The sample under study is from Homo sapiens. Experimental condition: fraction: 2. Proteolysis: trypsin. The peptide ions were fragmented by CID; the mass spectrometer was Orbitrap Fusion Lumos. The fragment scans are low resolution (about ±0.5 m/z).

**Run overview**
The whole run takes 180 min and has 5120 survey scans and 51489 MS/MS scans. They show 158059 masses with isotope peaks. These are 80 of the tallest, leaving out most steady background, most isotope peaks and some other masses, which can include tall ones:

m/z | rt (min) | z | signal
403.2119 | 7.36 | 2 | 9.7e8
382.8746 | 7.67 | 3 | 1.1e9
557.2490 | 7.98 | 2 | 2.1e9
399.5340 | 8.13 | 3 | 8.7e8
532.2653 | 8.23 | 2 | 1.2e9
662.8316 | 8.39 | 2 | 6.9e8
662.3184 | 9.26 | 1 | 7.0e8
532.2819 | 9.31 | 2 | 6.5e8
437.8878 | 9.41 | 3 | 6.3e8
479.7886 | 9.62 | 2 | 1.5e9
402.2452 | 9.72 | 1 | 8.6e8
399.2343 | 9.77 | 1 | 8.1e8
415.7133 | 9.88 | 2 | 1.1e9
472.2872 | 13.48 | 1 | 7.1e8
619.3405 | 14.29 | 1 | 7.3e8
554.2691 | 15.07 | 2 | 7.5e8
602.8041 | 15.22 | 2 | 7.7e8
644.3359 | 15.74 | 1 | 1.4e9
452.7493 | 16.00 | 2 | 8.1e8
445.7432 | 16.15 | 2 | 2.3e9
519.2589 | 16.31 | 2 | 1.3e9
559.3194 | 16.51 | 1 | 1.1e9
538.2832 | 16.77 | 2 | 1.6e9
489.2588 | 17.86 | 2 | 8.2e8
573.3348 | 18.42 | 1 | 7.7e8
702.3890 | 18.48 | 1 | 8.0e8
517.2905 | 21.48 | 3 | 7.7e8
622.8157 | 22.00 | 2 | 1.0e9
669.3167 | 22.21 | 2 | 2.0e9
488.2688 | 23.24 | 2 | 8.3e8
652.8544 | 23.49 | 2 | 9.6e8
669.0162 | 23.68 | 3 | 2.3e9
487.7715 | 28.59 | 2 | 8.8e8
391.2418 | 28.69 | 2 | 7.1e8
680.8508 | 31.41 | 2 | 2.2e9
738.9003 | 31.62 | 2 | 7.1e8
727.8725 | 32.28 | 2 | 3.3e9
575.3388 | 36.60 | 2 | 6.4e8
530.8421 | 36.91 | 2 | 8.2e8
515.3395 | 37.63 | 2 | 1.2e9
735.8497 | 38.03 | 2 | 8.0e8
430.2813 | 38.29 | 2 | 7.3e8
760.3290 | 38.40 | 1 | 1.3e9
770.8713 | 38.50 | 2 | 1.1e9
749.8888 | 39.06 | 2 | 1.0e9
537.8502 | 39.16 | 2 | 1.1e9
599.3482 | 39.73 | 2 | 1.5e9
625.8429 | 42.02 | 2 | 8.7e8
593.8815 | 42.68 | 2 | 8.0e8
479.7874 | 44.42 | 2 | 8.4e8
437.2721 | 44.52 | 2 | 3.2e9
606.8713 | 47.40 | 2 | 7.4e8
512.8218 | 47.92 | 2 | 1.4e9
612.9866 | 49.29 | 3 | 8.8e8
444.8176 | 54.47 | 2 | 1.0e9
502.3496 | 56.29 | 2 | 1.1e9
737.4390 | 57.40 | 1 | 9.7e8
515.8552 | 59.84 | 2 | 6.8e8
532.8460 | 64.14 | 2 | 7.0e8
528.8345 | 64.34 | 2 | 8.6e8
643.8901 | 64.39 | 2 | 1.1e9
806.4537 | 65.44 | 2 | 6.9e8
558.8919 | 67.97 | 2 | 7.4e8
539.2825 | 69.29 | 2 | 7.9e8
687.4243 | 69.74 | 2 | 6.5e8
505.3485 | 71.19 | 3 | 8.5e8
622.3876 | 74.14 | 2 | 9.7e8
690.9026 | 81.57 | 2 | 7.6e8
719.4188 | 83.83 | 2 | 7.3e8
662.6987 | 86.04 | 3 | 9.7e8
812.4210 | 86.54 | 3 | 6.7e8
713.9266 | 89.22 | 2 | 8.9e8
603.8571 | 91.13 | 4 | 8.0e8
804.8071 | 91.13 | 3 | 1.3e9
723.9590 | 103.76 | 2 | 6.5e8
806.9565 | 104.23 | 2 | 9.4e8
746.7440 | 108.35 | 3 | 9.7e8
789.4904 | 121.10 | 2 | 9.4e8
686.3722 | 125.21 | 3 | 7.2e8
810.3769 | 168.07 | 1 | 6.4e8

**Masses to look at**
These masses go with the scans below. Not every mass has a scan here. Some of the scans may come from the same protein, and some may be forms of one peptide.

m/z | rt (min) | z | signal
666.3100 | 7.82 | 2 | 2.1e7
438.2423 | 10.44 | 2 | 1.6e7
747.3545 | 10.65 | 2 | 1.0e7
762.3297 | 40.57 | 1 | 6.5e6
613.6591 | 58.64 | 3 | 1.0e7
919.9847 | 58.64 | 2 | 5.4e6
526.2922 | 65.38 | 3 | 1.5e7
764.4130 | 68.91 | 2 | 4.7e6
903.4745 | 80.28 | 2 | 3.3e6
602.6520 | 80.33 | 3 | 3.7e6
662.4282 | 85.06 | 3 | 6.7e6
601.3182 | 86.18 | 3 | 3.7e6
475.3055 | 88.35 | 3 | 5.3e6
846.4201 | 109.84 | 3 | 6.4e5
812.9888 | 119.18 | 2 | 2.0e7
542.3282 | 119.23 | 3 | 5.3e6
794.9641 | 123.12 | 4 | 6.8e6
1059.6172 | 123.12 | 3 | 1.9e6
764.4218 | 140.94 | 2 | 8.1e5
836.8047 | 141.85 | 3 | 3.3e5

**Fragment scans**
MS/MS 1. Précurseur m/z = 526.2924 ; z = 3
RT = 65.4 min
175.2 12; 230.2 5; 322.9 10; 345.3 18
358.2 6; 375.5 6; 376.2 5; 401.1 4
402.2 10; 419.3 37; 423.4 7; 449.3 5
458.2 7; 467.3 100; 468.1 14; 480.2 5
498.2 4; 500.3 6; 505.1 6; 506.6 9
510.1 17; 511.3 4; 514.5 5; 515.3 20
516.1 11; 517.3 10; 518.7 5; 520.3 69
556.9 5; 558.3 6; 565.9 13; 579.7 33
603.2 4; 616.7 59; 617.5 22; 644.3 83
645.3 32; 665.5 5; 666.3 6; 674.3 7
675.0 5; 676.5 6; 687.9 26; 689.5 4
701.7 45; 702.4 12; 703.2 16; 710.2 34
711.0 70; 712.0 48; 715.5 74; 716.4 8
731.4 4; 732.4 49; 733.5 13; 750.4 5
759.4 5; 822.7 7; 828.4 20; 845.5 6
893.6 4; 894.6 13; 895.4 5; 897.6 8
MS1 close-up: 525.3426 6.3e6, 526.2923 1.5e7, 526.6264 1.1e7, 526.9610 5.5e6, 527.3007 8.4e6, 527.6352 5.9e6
Labelled peaks: 175.2 (y1); 419.3 (y3); 375.5 (y6^2+); 467.3 (y8^2+); 616.7 (y11^2+); 345.3 (b1); 402.2 (b2); 515.3 (b3); 644.3 (b4); 715.5 (b5); 828.4 (b6); 579.7 (b9^2+); 701.7 (b11^2+); 558.3 (y4-NH3); 731.4 (y6-H2O); 845.5 (y7-NH3); 449.3 (b7-H2O^2+); 322.9 (b4^2+ or y5-H2O^2+); 520.3 (p-H2O^3+); 645.3 (b4 M+1); 716.4 (b5 M+1)
Possible sequences: {"[+229.1629]-DGIEALSSRPFR": 0.99}
From: Ubiquitin carboxyl-terminal hydrolase 24 (USP24, Q9UPU5)

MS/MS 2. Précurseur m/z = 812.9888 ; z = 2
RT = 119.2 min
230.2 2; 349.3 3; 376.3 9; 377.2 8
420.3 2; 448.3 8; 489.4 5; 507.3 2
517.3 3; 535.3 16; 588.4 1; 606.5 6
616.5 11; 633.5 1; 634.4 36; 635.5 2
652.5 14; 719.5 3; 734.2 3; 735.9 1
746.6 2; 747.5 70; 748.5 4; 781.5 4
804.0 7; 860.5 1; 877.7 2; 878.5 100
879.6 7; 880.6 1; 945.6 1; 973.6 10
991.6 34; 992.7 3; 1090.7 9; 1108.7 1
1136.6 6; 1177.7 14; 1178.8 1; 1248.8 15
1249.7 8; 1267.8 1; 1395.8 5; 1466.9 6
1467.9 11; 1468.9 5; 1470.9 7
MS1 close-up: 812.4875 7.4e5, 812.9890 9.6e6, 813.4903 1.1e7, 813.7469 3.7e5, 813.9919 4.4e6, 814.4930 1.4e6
Labelled peaks: 376.3 (y1); 489.4 (y2); 652.5 (y3); 781.5 (y4); 878.5 (y5); 991.6 (y6); 1090.7 (y7); 1177.7 (y8); 1248.8 (y9); 377.2 (b1); 448.3 (b2); 535.3 (b3); 634.4 (b4); 747.5 (b5); 973.6 (b7); 1136.6 (b8); 1249.7 (b9); 860.5 (y5-H2O); 517.3 (b3-H2O); 616.5 (b4-H2O); 349.3 (a1); 420.3 (a2); 507.3 (a3); 606.5 (a4); 719.5 (a5); 804.0 (p-H2O^2+); 748.5 (b5 M+1); 879.6 (y5 M+1); 992.7 (y6 M+1); 1178.8 (y8 M+1)
Possible sequences: {"[+229.1629]-FASVLPEYLK[+229.1629]": 0.99}
From: Condensin-2 complex subunit G2 (NCAPG2, Q86XI2)

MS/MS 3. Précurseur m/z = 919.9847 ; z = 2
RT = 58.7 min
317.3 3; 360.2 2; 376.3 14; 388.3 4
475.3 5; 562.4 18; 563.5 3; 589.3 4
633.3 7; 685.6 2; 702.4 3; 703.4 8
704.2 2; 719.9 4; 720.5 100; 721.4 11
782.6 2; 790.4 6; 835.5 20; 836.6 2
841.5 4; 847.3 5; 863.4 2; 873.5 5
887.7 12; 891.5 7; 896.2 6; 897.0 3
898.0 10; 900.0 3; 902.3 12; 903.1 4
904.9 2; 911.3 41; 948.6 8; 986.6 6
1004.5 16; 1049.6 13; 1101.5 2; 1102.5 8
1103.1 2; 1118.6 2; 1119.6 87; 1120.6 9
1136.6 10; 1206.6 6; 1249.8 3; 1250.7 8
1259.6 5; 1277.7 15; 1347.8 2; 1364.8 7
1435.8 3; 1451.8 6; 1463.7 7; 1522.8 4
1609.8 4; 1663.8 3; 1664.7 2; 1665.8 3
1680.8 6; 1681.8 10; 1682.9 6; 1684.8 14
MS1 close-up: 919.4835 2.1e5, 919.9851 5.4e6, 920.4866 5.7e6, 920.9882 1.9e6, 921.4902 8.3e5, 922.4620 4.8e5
Labelled peaks: 376.3 (y1); 562.4 (y2); 633.3 (y3); 720.5 (y4); 835.5 (y5); 948.6 (y6); 1049.6 (y7); 1136.6 (y8); 1250.7 (y9); 1364.8 (y10); 1451.8 (y11); 1522.8 (y12); 317.3 (b1); 388.3 (b2); 475.3 (b3); 589.3 (b4); 703.4 (b5); 790.4 (b6); 891.5 (b7); 1004.5 (b8); 1119.6 (b9); 1206.6 (b10); 1277.7 (b11); 1463.7 (b12); 702.4 (y4-H2O); 1118.6 (y8-H2O); 1347.8 (y10-NH3); 873.5 (b7-H2O); 986.6 (b8-H2O); 1101.5 (b9-H2O); 1102.5 (b9-NH3); 1259.6 (b11-H2O); 360.2 (a2); 863.4 (a7); 1435.8 (a12); 911.3 (p-H2O^2+); 563.5 (y2 M+1); 704.2 (b5 M+1); 721.4 (y4 M+1); 836.6 (y5 M+1); 1120.6 (b9 M+1)
Possible sequences: {"[+229.1629]-SASNNSTIDSAWK[+229.1629]": 0.99}
From: E3 ubiquitin-protein ligase HUWE1 (HUWE1, Q7Z6Z7)

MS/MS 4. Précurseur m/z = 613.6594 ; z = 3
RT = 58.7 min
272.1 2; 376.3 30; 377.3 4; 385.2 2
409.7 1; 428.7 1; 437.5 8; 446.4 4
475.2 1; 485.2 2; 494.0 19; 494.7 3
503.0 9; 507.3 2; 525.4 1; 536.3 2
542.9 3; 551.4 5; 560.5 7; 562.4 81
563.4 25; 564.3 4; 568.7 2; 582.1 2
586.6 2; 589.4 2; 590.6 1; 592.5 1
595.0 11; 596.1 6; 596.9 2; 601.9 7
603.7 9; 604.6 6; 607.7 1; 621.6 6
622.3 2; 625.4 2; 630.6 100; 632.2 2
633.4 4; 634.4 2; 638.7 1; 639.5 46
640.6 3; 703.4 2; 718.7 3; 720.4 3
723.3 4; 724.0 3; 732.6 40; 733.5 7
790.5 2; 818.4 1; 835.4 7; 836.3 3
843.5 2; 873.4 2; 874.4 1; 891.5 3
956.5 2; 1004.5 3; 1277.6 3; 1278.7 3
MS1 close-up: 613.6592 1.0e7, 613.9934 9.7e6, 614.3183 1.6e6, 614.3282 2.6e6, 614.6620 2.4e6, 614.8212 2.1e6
Same neutral mass as scan 3, in a different charge state and at about the same time. Shared peaks include scan 3's b7, b8, b11, y1, y2, y3, y4 and y5.
Labelled peaks: 376.3 (y1); 562.4 (y2); 633.4 (y3); 720.4 (y4); 835.4 (y5); 790.5 (b6); 891.5 (b7); 446.4 (b7^2+); 1004.5 (b8); 503.0 (b8^2+); 603.7 (b10^2+); 1277.6 (b11); 639.5 (b11^2+); 732.6 (b12^2+); 494.0 (b8-H2O^2+); 551.4 (b9-H2O^2+); 595.0 (b10-H2O^2+); 630.6 (b11-H2O^2+); 377.3 (y1 M+1); 563.4 (y2 M+1); 634.4 (y3 M+1); 836.3 (y5 M+1)
Possible sequences: {"[+229.1629]-SASNNSTIDSAWK[+229.1629]": 0.99}
From: E3 ubiquitin-protein ligase HUWE1 (HUWE1, Q7Z6Z7)

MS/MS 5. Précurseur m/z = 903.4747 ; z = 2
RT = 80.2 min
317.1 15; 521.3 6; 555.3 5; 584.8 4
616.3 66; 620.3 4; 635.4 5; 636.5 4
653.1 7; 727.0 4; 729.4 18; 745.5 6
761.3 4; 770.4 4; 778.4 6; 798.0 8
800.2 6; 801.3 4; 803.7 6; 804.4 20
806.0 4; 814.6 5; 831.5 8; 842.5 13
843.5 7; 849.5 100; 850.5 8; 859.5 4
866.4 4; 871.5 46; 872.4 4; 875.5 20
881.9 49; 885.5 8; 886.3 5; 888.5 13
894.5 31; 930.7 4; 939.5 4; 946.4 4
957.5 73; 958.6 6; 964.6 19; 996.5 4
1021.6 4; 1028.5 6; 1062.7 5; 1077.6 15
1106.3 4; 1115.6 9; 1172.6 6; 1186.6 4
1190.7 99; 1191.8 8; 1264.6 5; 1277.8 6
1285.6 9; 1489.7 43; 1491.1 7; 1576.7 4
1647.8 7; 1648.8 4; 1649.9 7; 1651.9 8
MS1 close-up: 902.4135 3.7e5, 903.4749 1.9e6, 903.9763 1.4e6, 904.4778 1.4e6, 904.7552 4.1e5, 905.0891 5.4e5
Labelled peaks: 521.3 (y5); 620.3 (y6); 778.4 (y8); 849.5 (y9); 964.6 (y10); 1077.6 (y11); 1190.7 (y12); 1489.7 (y15); 745.5 (y15^2+); 317.1 (b1); 616.3 (b4); 729.4 (b5); 842.5 (b6); 957.5 (b7); 1028.5 (b8); 1115.6 (b9); 1186.6 (b10); 1285.6 (b11); 761.3 (y8-NH3); 831.5 (y9-H2O); 946.4 (y10-H2O); 1172.6 (y12-H2O); 939.5 (b7-H2O); 814.6 (a6); 894.5 (p-H2O^2+); 843.5 (b6 M+1); 850.5 (y9 M+1); 958.6 (b7 M+1); 1191.8 (y12 M+1)
Possible sequences: {"[+229.1629]-SPSDLLDASAVSATSR": 0.99}
From: Syntaxin-10 (STX10, O60499)

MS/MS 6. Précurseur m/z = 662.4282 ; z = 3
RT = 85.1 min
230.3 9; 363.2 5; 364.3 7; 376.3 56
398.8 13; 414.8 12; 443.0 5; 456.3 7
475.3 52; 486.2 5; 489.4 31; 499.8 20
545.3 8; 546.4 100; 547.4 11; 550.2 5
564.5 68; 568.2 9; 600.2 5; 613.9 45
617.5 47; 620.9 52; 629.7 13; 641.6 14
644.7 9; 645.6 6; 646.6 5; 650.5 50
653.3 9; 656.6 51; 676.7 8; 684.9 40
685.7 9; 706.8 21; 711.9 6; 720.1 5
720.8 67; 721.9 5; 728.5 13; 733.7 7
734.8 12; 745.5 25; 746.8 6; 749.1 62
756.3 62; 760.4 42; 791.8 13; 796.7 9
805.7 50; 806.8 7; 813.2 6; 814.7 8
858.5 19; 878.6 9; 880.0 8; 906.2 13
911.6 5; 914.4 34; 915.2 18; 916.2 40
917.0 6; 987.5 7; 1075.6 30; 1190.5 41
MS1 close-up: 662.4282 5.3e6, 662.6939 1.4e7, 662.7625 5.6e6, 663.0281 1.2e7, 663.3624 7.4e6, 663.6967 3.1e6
Labelled peaks: 376.3 (y1); 489.4 (y2); 617.5 (y3); 745.5 (y4); 858.5 (y5); 987.5 (y6); 414.8 (b3^2+); 499.8 (b5^2+); 564.5 (b6^2+); 620.9 (b7^2+); 684.9 (b8^2+); 749.1 (b9^2+); 805.7 (b10^2+); 728.5 (y4-NH3); 796.7 (b10-H2O^2+); 656.6 (p-H2O^3+)
Possible sequences: {"[+229.1629]-K[+229.1629]IQGLELQQIK[+229.1629]": 0.99}
From: PX domain-containing protein kinase-like protein (PXK, Q7Z7A4)

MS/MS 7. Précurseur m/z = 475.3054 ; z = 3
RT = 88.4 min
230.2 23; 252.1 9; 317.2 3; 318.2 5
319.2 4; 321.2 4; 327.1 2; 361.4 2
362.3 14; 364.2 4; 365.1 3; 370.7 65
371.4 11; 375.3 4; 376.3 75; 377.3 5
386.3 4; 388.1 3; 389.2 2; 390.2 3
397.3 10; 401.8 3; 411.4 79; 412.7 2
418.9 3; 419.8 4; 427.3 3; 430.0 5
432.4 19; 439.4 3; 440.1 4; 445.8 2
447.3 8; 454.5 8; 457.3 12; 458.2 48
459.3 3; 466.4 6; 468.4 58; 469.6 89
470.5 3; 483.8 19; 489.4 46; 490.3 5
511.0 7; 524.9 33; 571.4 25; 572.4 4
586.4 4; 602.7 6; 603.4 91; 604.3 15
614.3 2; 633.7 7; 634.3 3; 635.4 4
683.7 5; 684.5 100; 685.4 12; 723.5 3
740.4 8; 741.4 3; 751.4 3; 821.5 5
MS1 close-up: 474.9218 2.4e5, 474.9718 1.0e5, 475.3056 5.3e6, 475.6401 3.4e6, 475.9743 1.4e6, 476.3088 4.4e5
Labelled peaks: 376.3 (y1); 489.4 (y2); 603.4 (y3); 740.4 (y4); 370.7 (y4^2+); 427.3 (y5^2+); 483.8 (y6^2+); 458.2 (b2); 571.4 (b3); 684.5 (b4); 821.5 (b5); 411.4 (b5^2+); 468.4 (b6^2+); 524.9 (b7^2+); 586.4 (y3-NH3); 469.6 (p-H2O^3+); 377.3 (y1 M+1); 490.3 (y2 M+1); 572.4 (b3 M+1); 604.3 (y3 M+1); 685.4 (b4 M+1); 741.4 (y4 M+1)
Possible sequences: {"[+229.1629]-IDIIHNLK[+229.1629]": 0.99}
From: YEATS domain-containing protein 2 (YEATS2, Q9ULM3)

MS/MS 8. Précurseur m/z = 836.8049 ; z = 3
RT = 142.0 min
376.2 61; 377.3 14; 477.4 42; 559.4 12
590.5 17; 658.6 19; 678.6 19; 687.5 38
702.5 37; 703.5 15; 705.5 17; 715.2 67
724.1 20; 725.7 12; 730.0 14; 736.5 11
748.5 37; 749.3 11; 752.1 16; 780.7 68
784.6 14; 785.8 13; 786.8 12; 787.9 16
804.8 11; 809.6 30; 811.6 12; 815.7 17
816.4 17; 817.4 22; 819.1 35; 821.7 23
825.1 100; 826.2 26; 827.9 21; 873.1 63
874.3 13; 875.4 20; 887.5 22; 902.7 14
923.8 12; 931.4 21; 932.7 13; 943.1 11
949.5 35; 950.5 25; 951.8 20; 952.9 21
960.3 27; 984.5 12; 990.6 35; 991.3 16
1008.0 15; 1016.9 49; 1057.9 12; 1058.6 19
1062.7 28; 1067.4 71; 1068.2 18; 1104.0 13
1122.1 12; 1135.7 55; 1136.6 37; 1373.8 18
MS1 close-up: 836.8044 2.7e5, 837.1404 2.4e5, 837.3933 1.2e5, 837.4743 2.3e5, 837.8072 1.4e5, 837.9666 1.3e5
Labelled peaks: 376.2 (y1); 477.4 (y2); 590.5 (y3); 705.5 (y4); 949.5 (y6); 1062.7 (y7); 1373.8 (y10); 687.5 (y10^2+); 811.6 (y12^2+); 875.4 (y13^2+); 702.5 (b4); 887.5 (b6); 1135.7 (b8); 724.1 (b11^2+); 780.7 (b12^2+); 902.7 (b14^2+); 960.3 (b15^2+); 1016.9 (b16^2+); 1067.4 (b17^2+); 752.1 (y11-H2O^2+); 658.6 (b10-H2O^2+); 715.2 (b11-H2O^2+); 703.5 (b4 M+1); 950.5 (y6 M+1); 1136.6 (b8 M+1)
Possible sequences: {"[+229.1629]-FLLVGQTM[+15.9949]PTLLDEDLTK[+229.1629]": 0.99}
From: Ubiquitin carboxyl-terminal hydrolase 24 (USP24, Q9UPU5)

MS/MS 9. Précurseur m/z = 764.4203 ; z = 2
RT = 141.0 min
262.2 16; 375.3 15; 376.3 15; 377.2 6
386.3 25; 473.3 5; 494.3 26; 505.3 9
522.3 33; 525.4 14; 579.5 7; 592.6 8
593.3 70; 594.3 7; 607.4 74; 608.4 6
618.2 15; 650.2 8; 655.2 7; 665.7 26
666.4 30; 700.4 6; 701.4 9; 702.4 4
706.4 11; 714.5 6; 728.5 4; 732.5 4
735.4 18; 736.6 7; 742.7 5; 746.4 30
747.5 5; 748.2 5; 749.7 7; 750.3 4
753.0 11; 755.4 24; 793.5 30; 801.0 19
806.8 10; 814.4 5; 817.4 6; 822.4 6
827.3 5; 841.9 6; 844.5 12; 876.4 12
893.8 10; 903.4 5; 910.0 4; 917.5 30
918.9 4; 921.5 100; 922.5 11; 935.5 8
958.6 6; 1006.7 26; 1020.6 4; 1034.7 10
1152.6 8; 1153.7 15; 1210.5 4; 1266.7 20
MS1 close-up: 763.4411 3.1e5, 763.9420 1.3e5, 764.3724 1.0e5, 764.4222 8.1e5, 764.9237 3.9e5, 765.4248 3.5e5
Labelled peaks: 262.2 (y2); 375.3 (y3); 522.3 (y4); 593.3 (y5); 706.4 (y6); 793.5 (y7); 921.5 (y8); 1034.7 (y9); 494.3 (b2); 607.4 (b3); 735.4 (b4); 822.4 (b5); 935.5 (b6); 1006.7 (b7); 1153.7 (b8); 1266.7 (b9); 505.3 (y4-NH3); 903.4 (y8-H2O); 917.5 (b6-H2O); 579.5 (a3); 755.4 (p-H2O^2+); 594.3 (y5 M+1); 608.4 (b3 M+1); 736.6 (b4 M+1); 922.5 (y8 M+1)
Possible sequences: {"[+229.1629]-LC[+47.9847]LQSIAFISR": 0.90}
From: Transmembrane protein 33 (TMEM33, P57088)

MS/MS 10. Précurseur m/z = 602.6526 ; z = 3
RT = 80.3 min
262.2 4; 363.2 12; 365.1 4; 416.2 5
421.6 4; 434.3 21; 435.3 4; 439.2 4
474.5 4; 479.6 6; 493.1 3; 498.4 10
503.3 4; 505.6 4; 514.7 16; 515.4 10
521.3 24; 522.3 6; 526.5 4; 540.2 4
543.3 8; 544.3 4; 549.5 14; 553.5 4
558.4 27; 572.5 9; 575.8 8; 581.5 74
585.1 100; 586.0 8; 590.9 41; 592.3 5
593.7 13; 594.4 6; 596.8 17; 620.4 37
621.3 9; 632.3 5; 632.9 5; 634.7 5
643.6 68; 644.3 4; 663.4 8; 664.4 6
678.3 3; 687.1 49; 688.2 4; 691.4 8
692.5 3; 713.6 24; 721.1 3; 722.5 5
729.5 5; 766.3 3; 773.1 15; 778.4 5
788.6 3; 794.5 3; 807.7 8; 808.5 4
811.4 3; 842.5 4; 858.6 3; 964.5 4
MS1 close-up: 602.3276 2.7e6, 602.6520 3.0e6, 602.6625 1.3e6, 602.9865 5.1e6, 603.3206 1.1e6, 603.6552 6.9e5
Same neutral mass as scan 5, at another charge and at about the same time. The peaks in common include scan 5's b5, b6, y5, y6, y8 and y10.
Labelled peaks: 262.2 (y2); 363.2 (y3); 434.3 (y4); 521.3 (y5); 620.4 (y6); 691.4 (y7); 778.4 (y8); 964.5 (y10); 729.5 (b5); 842.5 (b6); 514.7 (b8^2+); 558.4 (b9^2+); 593.7 (b10^2+); 643.6 (b11^2+); 687.1 (b12^2+); 722.5 (b13^2+); 773.1 (b14^2+); 503.3 (y5-H2O); 549.5 (b9-H2O^2+); 585.1 (b10-H2O^2+); 713.6 (b13-H2O^2+); 596.8 (p-H2O^3+); 435.3 (y4 M+1); 522.3 (y5 M+1); 621.3 (y6 M+1); 692.5 (y7 M+1)
Possible sequences: {"[+229.1629]-SPSDLLDASAVSATSR": 0.99}
From: Syntaxin-10 (STX10, O60499)

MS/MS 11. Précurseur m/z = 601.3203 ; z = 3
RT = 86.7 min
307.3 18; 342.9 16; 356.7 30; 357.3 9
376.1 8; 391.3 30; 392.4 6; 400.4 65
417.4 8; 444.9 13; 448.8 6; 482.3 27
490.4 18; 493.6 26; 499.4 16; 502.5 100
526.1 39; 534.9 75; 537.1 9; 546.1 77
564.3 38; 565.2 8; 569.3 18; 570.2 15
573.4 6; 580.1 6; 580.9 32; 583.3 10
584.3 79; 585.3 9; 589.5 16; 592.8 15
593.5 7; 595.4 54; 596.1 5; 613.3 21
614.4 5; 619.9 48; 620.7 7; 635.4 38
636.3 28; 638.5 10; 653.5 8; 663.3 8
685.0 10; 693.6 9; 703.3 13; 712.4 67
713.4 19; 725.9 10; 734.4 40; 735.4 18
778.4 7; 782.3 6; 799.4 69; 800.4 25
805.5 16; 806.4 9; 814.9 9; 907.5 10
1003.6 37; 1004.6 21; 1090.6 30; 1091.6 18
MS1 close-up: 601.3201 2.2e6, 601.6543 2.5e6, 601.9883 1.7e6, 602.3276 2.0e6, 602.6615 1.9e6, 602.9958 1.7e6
Labelled peaks: 417.4 (y3); 564.3 (y4); 635.4 (y5); 734.4 (y6); 805.5 (y7); 1003.6 (y9); 502.5 (y9^2+); 1090.6 (y10); 546.1 (y10^2+); 482.3 (b2); 613.3 (b3); 307.3 (b3^2+); 712.4 (b4); 356.7 (b4^2+); 799.4 (b5); 400.4 (b5^2+); 448.8 (b6^2+); 499.4 (b7^2+); 534.9 (b8^2+); 584.3 (b9^2+); 619.9 (b10^2+); 693.6 (b11^2+); 814.9 (b13^2+); 444.9 (y8-H2O^2+); 490.4 (b7-H2O^2+); 565.2 (y4 M+1); 614.4 (b3 M+1); 713.4 (b4 M+1); 735.4 (y6 M+1); 800.4 (b5 M+1); 806.4 (y7 M+1); 1004.6 (y9 M+1); 1091.6 (y10 M+1)
Possible sequences: {"[+229.1629]-DHMVSPTAVAFLER": 0.99}
From: Syntaxin-10 (STX10, O60499)

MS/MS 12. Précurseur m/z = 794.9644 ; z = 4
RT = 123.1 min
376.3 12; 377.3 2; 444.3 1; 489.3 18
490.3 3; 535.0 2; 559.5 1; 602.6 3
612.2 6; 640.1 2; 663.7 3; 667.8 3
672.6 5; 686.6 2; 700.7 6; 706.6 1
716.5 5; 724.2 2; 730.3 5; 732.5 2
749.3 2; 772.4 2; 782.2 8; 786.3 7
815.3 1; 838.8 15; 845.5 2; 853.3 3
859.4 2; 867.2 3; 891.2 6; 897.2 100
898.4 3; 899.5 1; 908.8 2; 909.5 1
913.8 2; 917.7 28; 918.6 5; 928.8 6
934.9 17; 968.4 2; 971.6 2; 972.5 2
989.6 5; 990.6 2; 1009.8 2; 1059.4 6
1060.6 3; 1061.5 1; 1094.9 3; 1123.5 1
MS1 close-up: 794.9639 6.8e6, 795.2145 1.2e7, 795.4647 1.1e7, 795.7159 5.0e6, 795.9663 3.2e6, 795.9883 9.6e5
Labelled peaks: 376.3 (y1); 489.3 (y2); 602.6 (y3); 716.5 (y4); 989.6 (y7); 672.6 (y11^2+); 535.0 (b8^2+); 640.1 (b10^2+); 782.2 (b13^2+); 838.8 (b14^2+); 867.2 (b15^2+); 917.7 (b16^2+); 1009.8 (b18^2+); 1094.9 (b20^2+); 897.2 (b25^3+); 377.3 (y1 M+1); 490.3 (y2 M+1); 990.6 (y7 M+1)
Possible sequences: {"[+229.1629]-EVANAVVRPLGQVLGTPSVAGSENLLK[+229.1629]": 0.99}
From: Ral GTPase-activating protein subunit beta (RALGAPB, Q86X10)

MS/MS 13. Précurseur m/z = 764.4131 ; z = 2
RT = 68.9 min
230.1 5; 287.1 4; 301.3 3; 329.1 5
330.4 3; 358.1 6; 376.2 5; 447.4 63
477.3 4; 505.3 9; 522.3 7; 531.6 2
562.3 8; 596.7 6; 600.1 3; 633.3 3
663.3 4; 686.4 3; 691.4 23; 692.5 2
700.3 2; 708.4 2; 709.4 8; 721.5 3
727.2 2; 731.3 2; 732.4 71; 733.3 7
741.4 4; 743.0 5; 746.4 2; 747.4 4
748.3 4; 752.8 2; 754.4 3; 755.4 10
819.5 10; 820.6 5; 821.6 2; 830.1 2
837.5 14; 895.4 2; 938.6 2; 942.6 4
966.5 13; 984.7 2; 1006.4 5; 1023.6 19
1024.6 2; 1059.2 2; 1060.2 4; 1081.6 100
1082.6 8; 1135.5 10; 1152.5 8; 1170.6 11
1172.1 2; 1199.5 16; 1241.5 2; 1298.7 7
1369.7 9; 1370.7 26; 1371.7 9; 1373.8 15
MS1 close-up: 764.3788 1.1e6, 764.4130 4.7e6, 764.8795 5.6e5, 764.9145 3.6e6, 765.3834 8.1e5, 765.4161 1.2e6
Labelled peaks: 376.2 (y1); 447.4 (y2); 709.4 (y4); 837.5 (y5); 1023.6 (y7); 1170.6 (y8); 287.1 (b1); 358.1 (b2); 505.3 (b3); 1081.6 (b8); 1152.5 (b9); 1006.4 (y7-NH3); 1135.5 (b9-NH3); 477.3 (a3); 663.3 (a5); 562.3 (y3 or b4); 691.4 (b5 or y4-H2O); 819.5 (b6 or y5-H2O); 966.5 (y6 or b7); 755.4 (p-H2O^2+); 1024.6 (y7 M+1); 1082.6 (b8 M+1)
Possible sequences: {"[+229.1629]-GAFGEQFDAK[+229.1629]": 0.99}
From: Transcriptional-regulating factor 1 (TRERF1, Q96PN7)

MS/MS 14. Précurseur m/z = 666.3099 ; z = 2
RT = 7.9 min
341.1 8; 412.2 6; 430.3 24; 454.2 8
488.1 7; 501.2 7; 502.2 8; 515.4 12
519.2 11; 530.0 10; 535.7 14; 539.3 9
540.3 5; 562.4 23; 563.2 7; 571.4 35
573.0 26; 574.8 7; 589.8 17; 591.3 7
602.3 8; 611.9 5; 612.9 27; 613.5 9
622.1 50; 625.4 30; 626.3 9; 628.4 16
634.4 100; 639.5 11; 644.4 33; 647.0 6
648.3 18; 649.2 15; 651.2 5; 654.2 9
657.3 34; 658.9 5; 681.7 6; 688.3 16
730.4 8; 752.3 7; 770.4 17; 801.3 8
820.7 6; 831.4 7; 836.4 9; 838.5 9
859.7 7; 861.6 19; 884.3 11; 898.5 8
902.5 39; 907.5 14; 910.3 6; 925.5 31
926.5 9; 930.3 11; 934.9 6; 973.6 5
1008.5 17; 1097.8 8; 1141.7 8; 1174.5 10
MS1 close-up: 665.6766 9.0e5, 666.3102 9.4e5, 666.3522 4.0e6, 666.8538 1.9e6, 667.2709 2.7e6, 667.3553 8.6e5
Labelled peaks: 530.0 (y6); 644.4 (y8); 930.3 (y12); 573.0 (b5); 688.3 (b6); 973.6 (b11); 341.1 (y3-H2O); 898.5 (b10-H2O); 488.1 (a4); 831.4 (a9); 657.3 (p-H2O^2+)
Possible sequences: {"[+229.1629]-GDGGGDGGGGGPSR": 0.90}
From: Ubiquitin carboxyl-terminal hydrolase 24 (USP24, Q9UPU5)

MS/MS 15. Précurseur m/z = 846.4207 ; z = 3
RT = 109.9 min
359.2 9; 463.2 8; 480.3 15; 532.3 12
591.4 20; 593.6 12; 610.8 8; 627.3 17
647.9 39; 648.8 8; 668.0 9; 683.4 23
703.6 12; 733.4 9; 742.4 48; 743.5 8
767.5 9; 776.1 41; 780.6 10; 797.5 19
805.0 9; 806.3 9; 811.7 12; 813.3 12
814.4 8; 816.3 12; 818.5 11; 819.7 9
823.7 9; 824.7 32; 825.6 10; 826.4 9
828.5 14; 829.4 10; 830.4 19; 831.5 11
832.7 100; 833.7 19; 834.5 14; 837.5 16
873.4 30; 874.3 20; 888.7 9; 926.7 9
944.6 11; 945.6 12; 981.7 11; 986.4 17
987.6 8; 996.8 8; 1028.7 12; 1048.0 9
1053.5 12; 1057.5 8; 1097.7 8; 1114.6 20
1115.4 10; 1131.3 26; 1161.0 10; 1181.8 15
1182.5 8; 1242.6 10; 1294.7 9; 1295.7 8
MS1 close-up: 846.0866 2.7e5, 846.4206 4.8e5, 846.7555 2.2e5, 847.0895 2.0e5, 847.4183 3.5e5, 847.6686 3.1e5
Labelled peaks: 480.3 (y4); 627.3 (y5); 742.4 (y6); 873.4 (y7); 986.4 (y8); 1114.6 (y9); 1242.6 (y10); 359.2 (b1); 683.4 (b4); 1053.5 (b7); 1294.7 (b9); 647.9 (b9^2+); 776.1 (b11^2+); 832.7 (b12^2+); 1057.5 (b16^2+); 1131.3 (b17^2+); 1181.8 (b18^2+); 463.2 (y4-NH3); 797.5 (b5 or y13-H2O^2+); 743.5 (y6 M+1); 874.3 (y7 M+1); 987.6 (y8 M+1); 1115.4 (y9 M+1); 1295.7 (b9 M+1)
Possible sequences: {"[+229.1629]-EPQVNQQQLQQLMDM[+15.9949]GFTR picked at isotope +1": 0.98}
From: E3 ubiquitin-protein ligase HUWE1 (HUWE1, Q7Z6Z7)

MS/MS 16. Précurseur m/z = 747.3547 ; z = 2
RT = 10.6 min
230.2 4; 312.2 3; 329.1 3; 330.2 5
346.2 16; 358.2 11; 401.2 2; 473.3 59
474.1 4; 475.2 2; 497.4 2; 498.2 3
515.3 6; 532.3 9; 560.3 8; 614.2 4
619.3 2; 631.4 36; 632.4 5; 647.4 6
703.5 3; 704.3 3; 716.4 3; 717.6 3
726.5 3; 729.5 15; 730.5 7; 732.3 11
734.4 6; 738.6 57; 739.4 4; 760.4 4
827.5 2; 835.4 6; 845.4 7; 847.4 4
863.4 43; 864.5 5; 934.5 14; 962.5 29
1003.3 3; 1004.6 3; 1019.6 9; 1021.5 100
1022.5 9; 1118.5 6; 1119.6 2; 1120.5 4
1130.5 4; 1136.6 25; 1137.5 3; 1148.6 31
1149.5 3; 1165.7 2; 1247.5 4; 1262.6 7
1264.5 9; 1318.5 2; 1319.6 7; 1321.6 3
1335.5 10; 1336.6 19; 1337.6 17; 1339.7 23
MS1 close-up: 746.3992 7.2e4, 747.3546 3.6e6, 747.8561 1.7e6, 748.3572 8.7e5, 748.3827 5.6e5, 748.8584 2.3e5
Labelled peaks: 346.2 (y3); 532.3 (y5); 631.4 (y6); 760.4 (y7); 847.4 (y8); 934.5 (y9); 1021.5 (y10); 1136.6 (y11); 358.2 (b1); 473.3 (b2); 560.3 (b3); 647.4 (b4); 734.4 (b5); 863.4 (b6); 962.5 (b7); 1019.6 (b8); 1148.6 (b9); 1262.6 (b10); 1319.6 (b11); 329.1 (y3-NH3); 515.3 (y5-NH3); 1118.5 (y11-H2O); 716.4 (b5-H2O); 845.4 (b6-H2O); 1130.5 (b9-H2O); 330.2 (a1); 619.3 (a4); 835.4 (a6); 1120.5 (a9); 738.6 (p-H2O^2+); 474.1 (b2 M+1); 632.4 (y6 M+1); 864.5 (b6 M+1); 1022.5 (y10 M+1); 1137.5 (y11 M+1); 1149.5 (b9 M+1)
Possible sequences: {"[+229.1629]-QDSSSEVGENGR": 0.99}
From: Ubiquitin carboxyl-terminal hydrolase 24 (USP24, Q9UPU5)

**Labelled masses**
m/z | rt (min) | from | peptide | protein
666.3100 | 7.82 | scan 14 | [+229.1629]-GDGGGDGGGGGPSR | USP24
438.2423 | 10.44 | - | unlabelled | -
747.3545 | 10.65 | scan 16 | [+229.1629]-QDSSSEVGENGR | USP24
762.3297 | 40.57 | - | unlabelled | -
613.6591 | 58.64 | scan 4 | [+229.1629]-SASNNSTIDSAWK[+229.1629] | HUWE1
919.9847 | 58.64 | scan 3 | [+229.1629]-SASNNSTIDSAWK[+229.1629] | HUWE1
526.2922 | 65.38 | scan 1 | [+229.1629]-DGIEALSSRPFR | USP24
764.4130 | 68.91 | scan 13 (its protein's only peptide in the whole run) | [+229.1629]-GAFGEQFDAK[+229.1629] | TRERF1 (rests on one peptide)
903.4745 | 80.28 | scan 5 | [+229.1629]-SPSDLLDASAVSATSR | STX10
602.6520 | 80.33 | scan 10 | [+229.1629]-SPSDLLDASAVSATSR | STX10
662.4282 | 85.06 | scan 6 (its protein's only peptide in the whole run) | [+229.1629]-K[+229.1629]IQGLELQQIK[+229.1629] | PXK (rests on one peptide)
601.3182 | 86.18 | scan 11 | [+229.1629]-DHMVSPTAVAFLER | STX10
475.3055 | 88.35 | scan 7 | [+229.1629]-IDIIHNLK[+229.1629] | YEATS2
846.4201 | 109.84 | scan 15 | [+229.1629]-EPQVNQQQLQQLMDM[+15.9949]GFTR picked at isotope +1 | HUWE1
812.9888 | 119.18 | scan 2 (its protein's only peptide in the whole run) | [+229.1629]-FASVLPEYLK[+229.1629] | NCAPG2 (rests on one peptide)
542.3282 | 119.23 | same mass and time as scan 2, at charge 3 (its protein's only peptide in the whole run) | [+229.1629]-FASVLPEYLK[+229.1629] | NCAPG2 (rests on one peptide)
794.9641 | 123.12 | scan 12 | [+229.1629]-EVANAVVRPLGQVLGTPSVAGSENLLK[+229.1629] | RALGAPB
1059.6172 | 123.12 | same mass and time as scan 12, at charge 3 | [+229.1629]-EVANAVVRPLGQVLGTPSVAGSENLLK[+229.1629] | RALGAPB
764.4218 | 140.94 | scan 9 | [+229.1629]-LC[+47.9847]LQSIAFISR | TMEM33
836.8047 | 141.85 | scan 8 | [+229.1629]-FLLVGQTM[+15.9949]PTLLDEDLTK[+229.1629] | USP24

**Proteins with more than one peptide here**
- Scans 1, 8, 14 and 16: 4 peptides of Ubiquitin carboxyl-terminal hydrolase 24 (USP24, Q9UPU5). These scans cover residues 72-85, 1245-1274 and 1923-1934 of its 2620 residues.
- Scans 3, 4 and 15: 2 peptides of E3 ubiquitin-protein ligase HUWE1 (HUWE1, Q7Z6Z7). These scans cover residues 1314-1332 and 1631-1643 of its 4374 residues.
- Scans 5, 10 and 11: 2 peptides of Syntaxin-10 (STX10, O60499). These scans cover residues 104-117 and 132-147 of its 249 residues.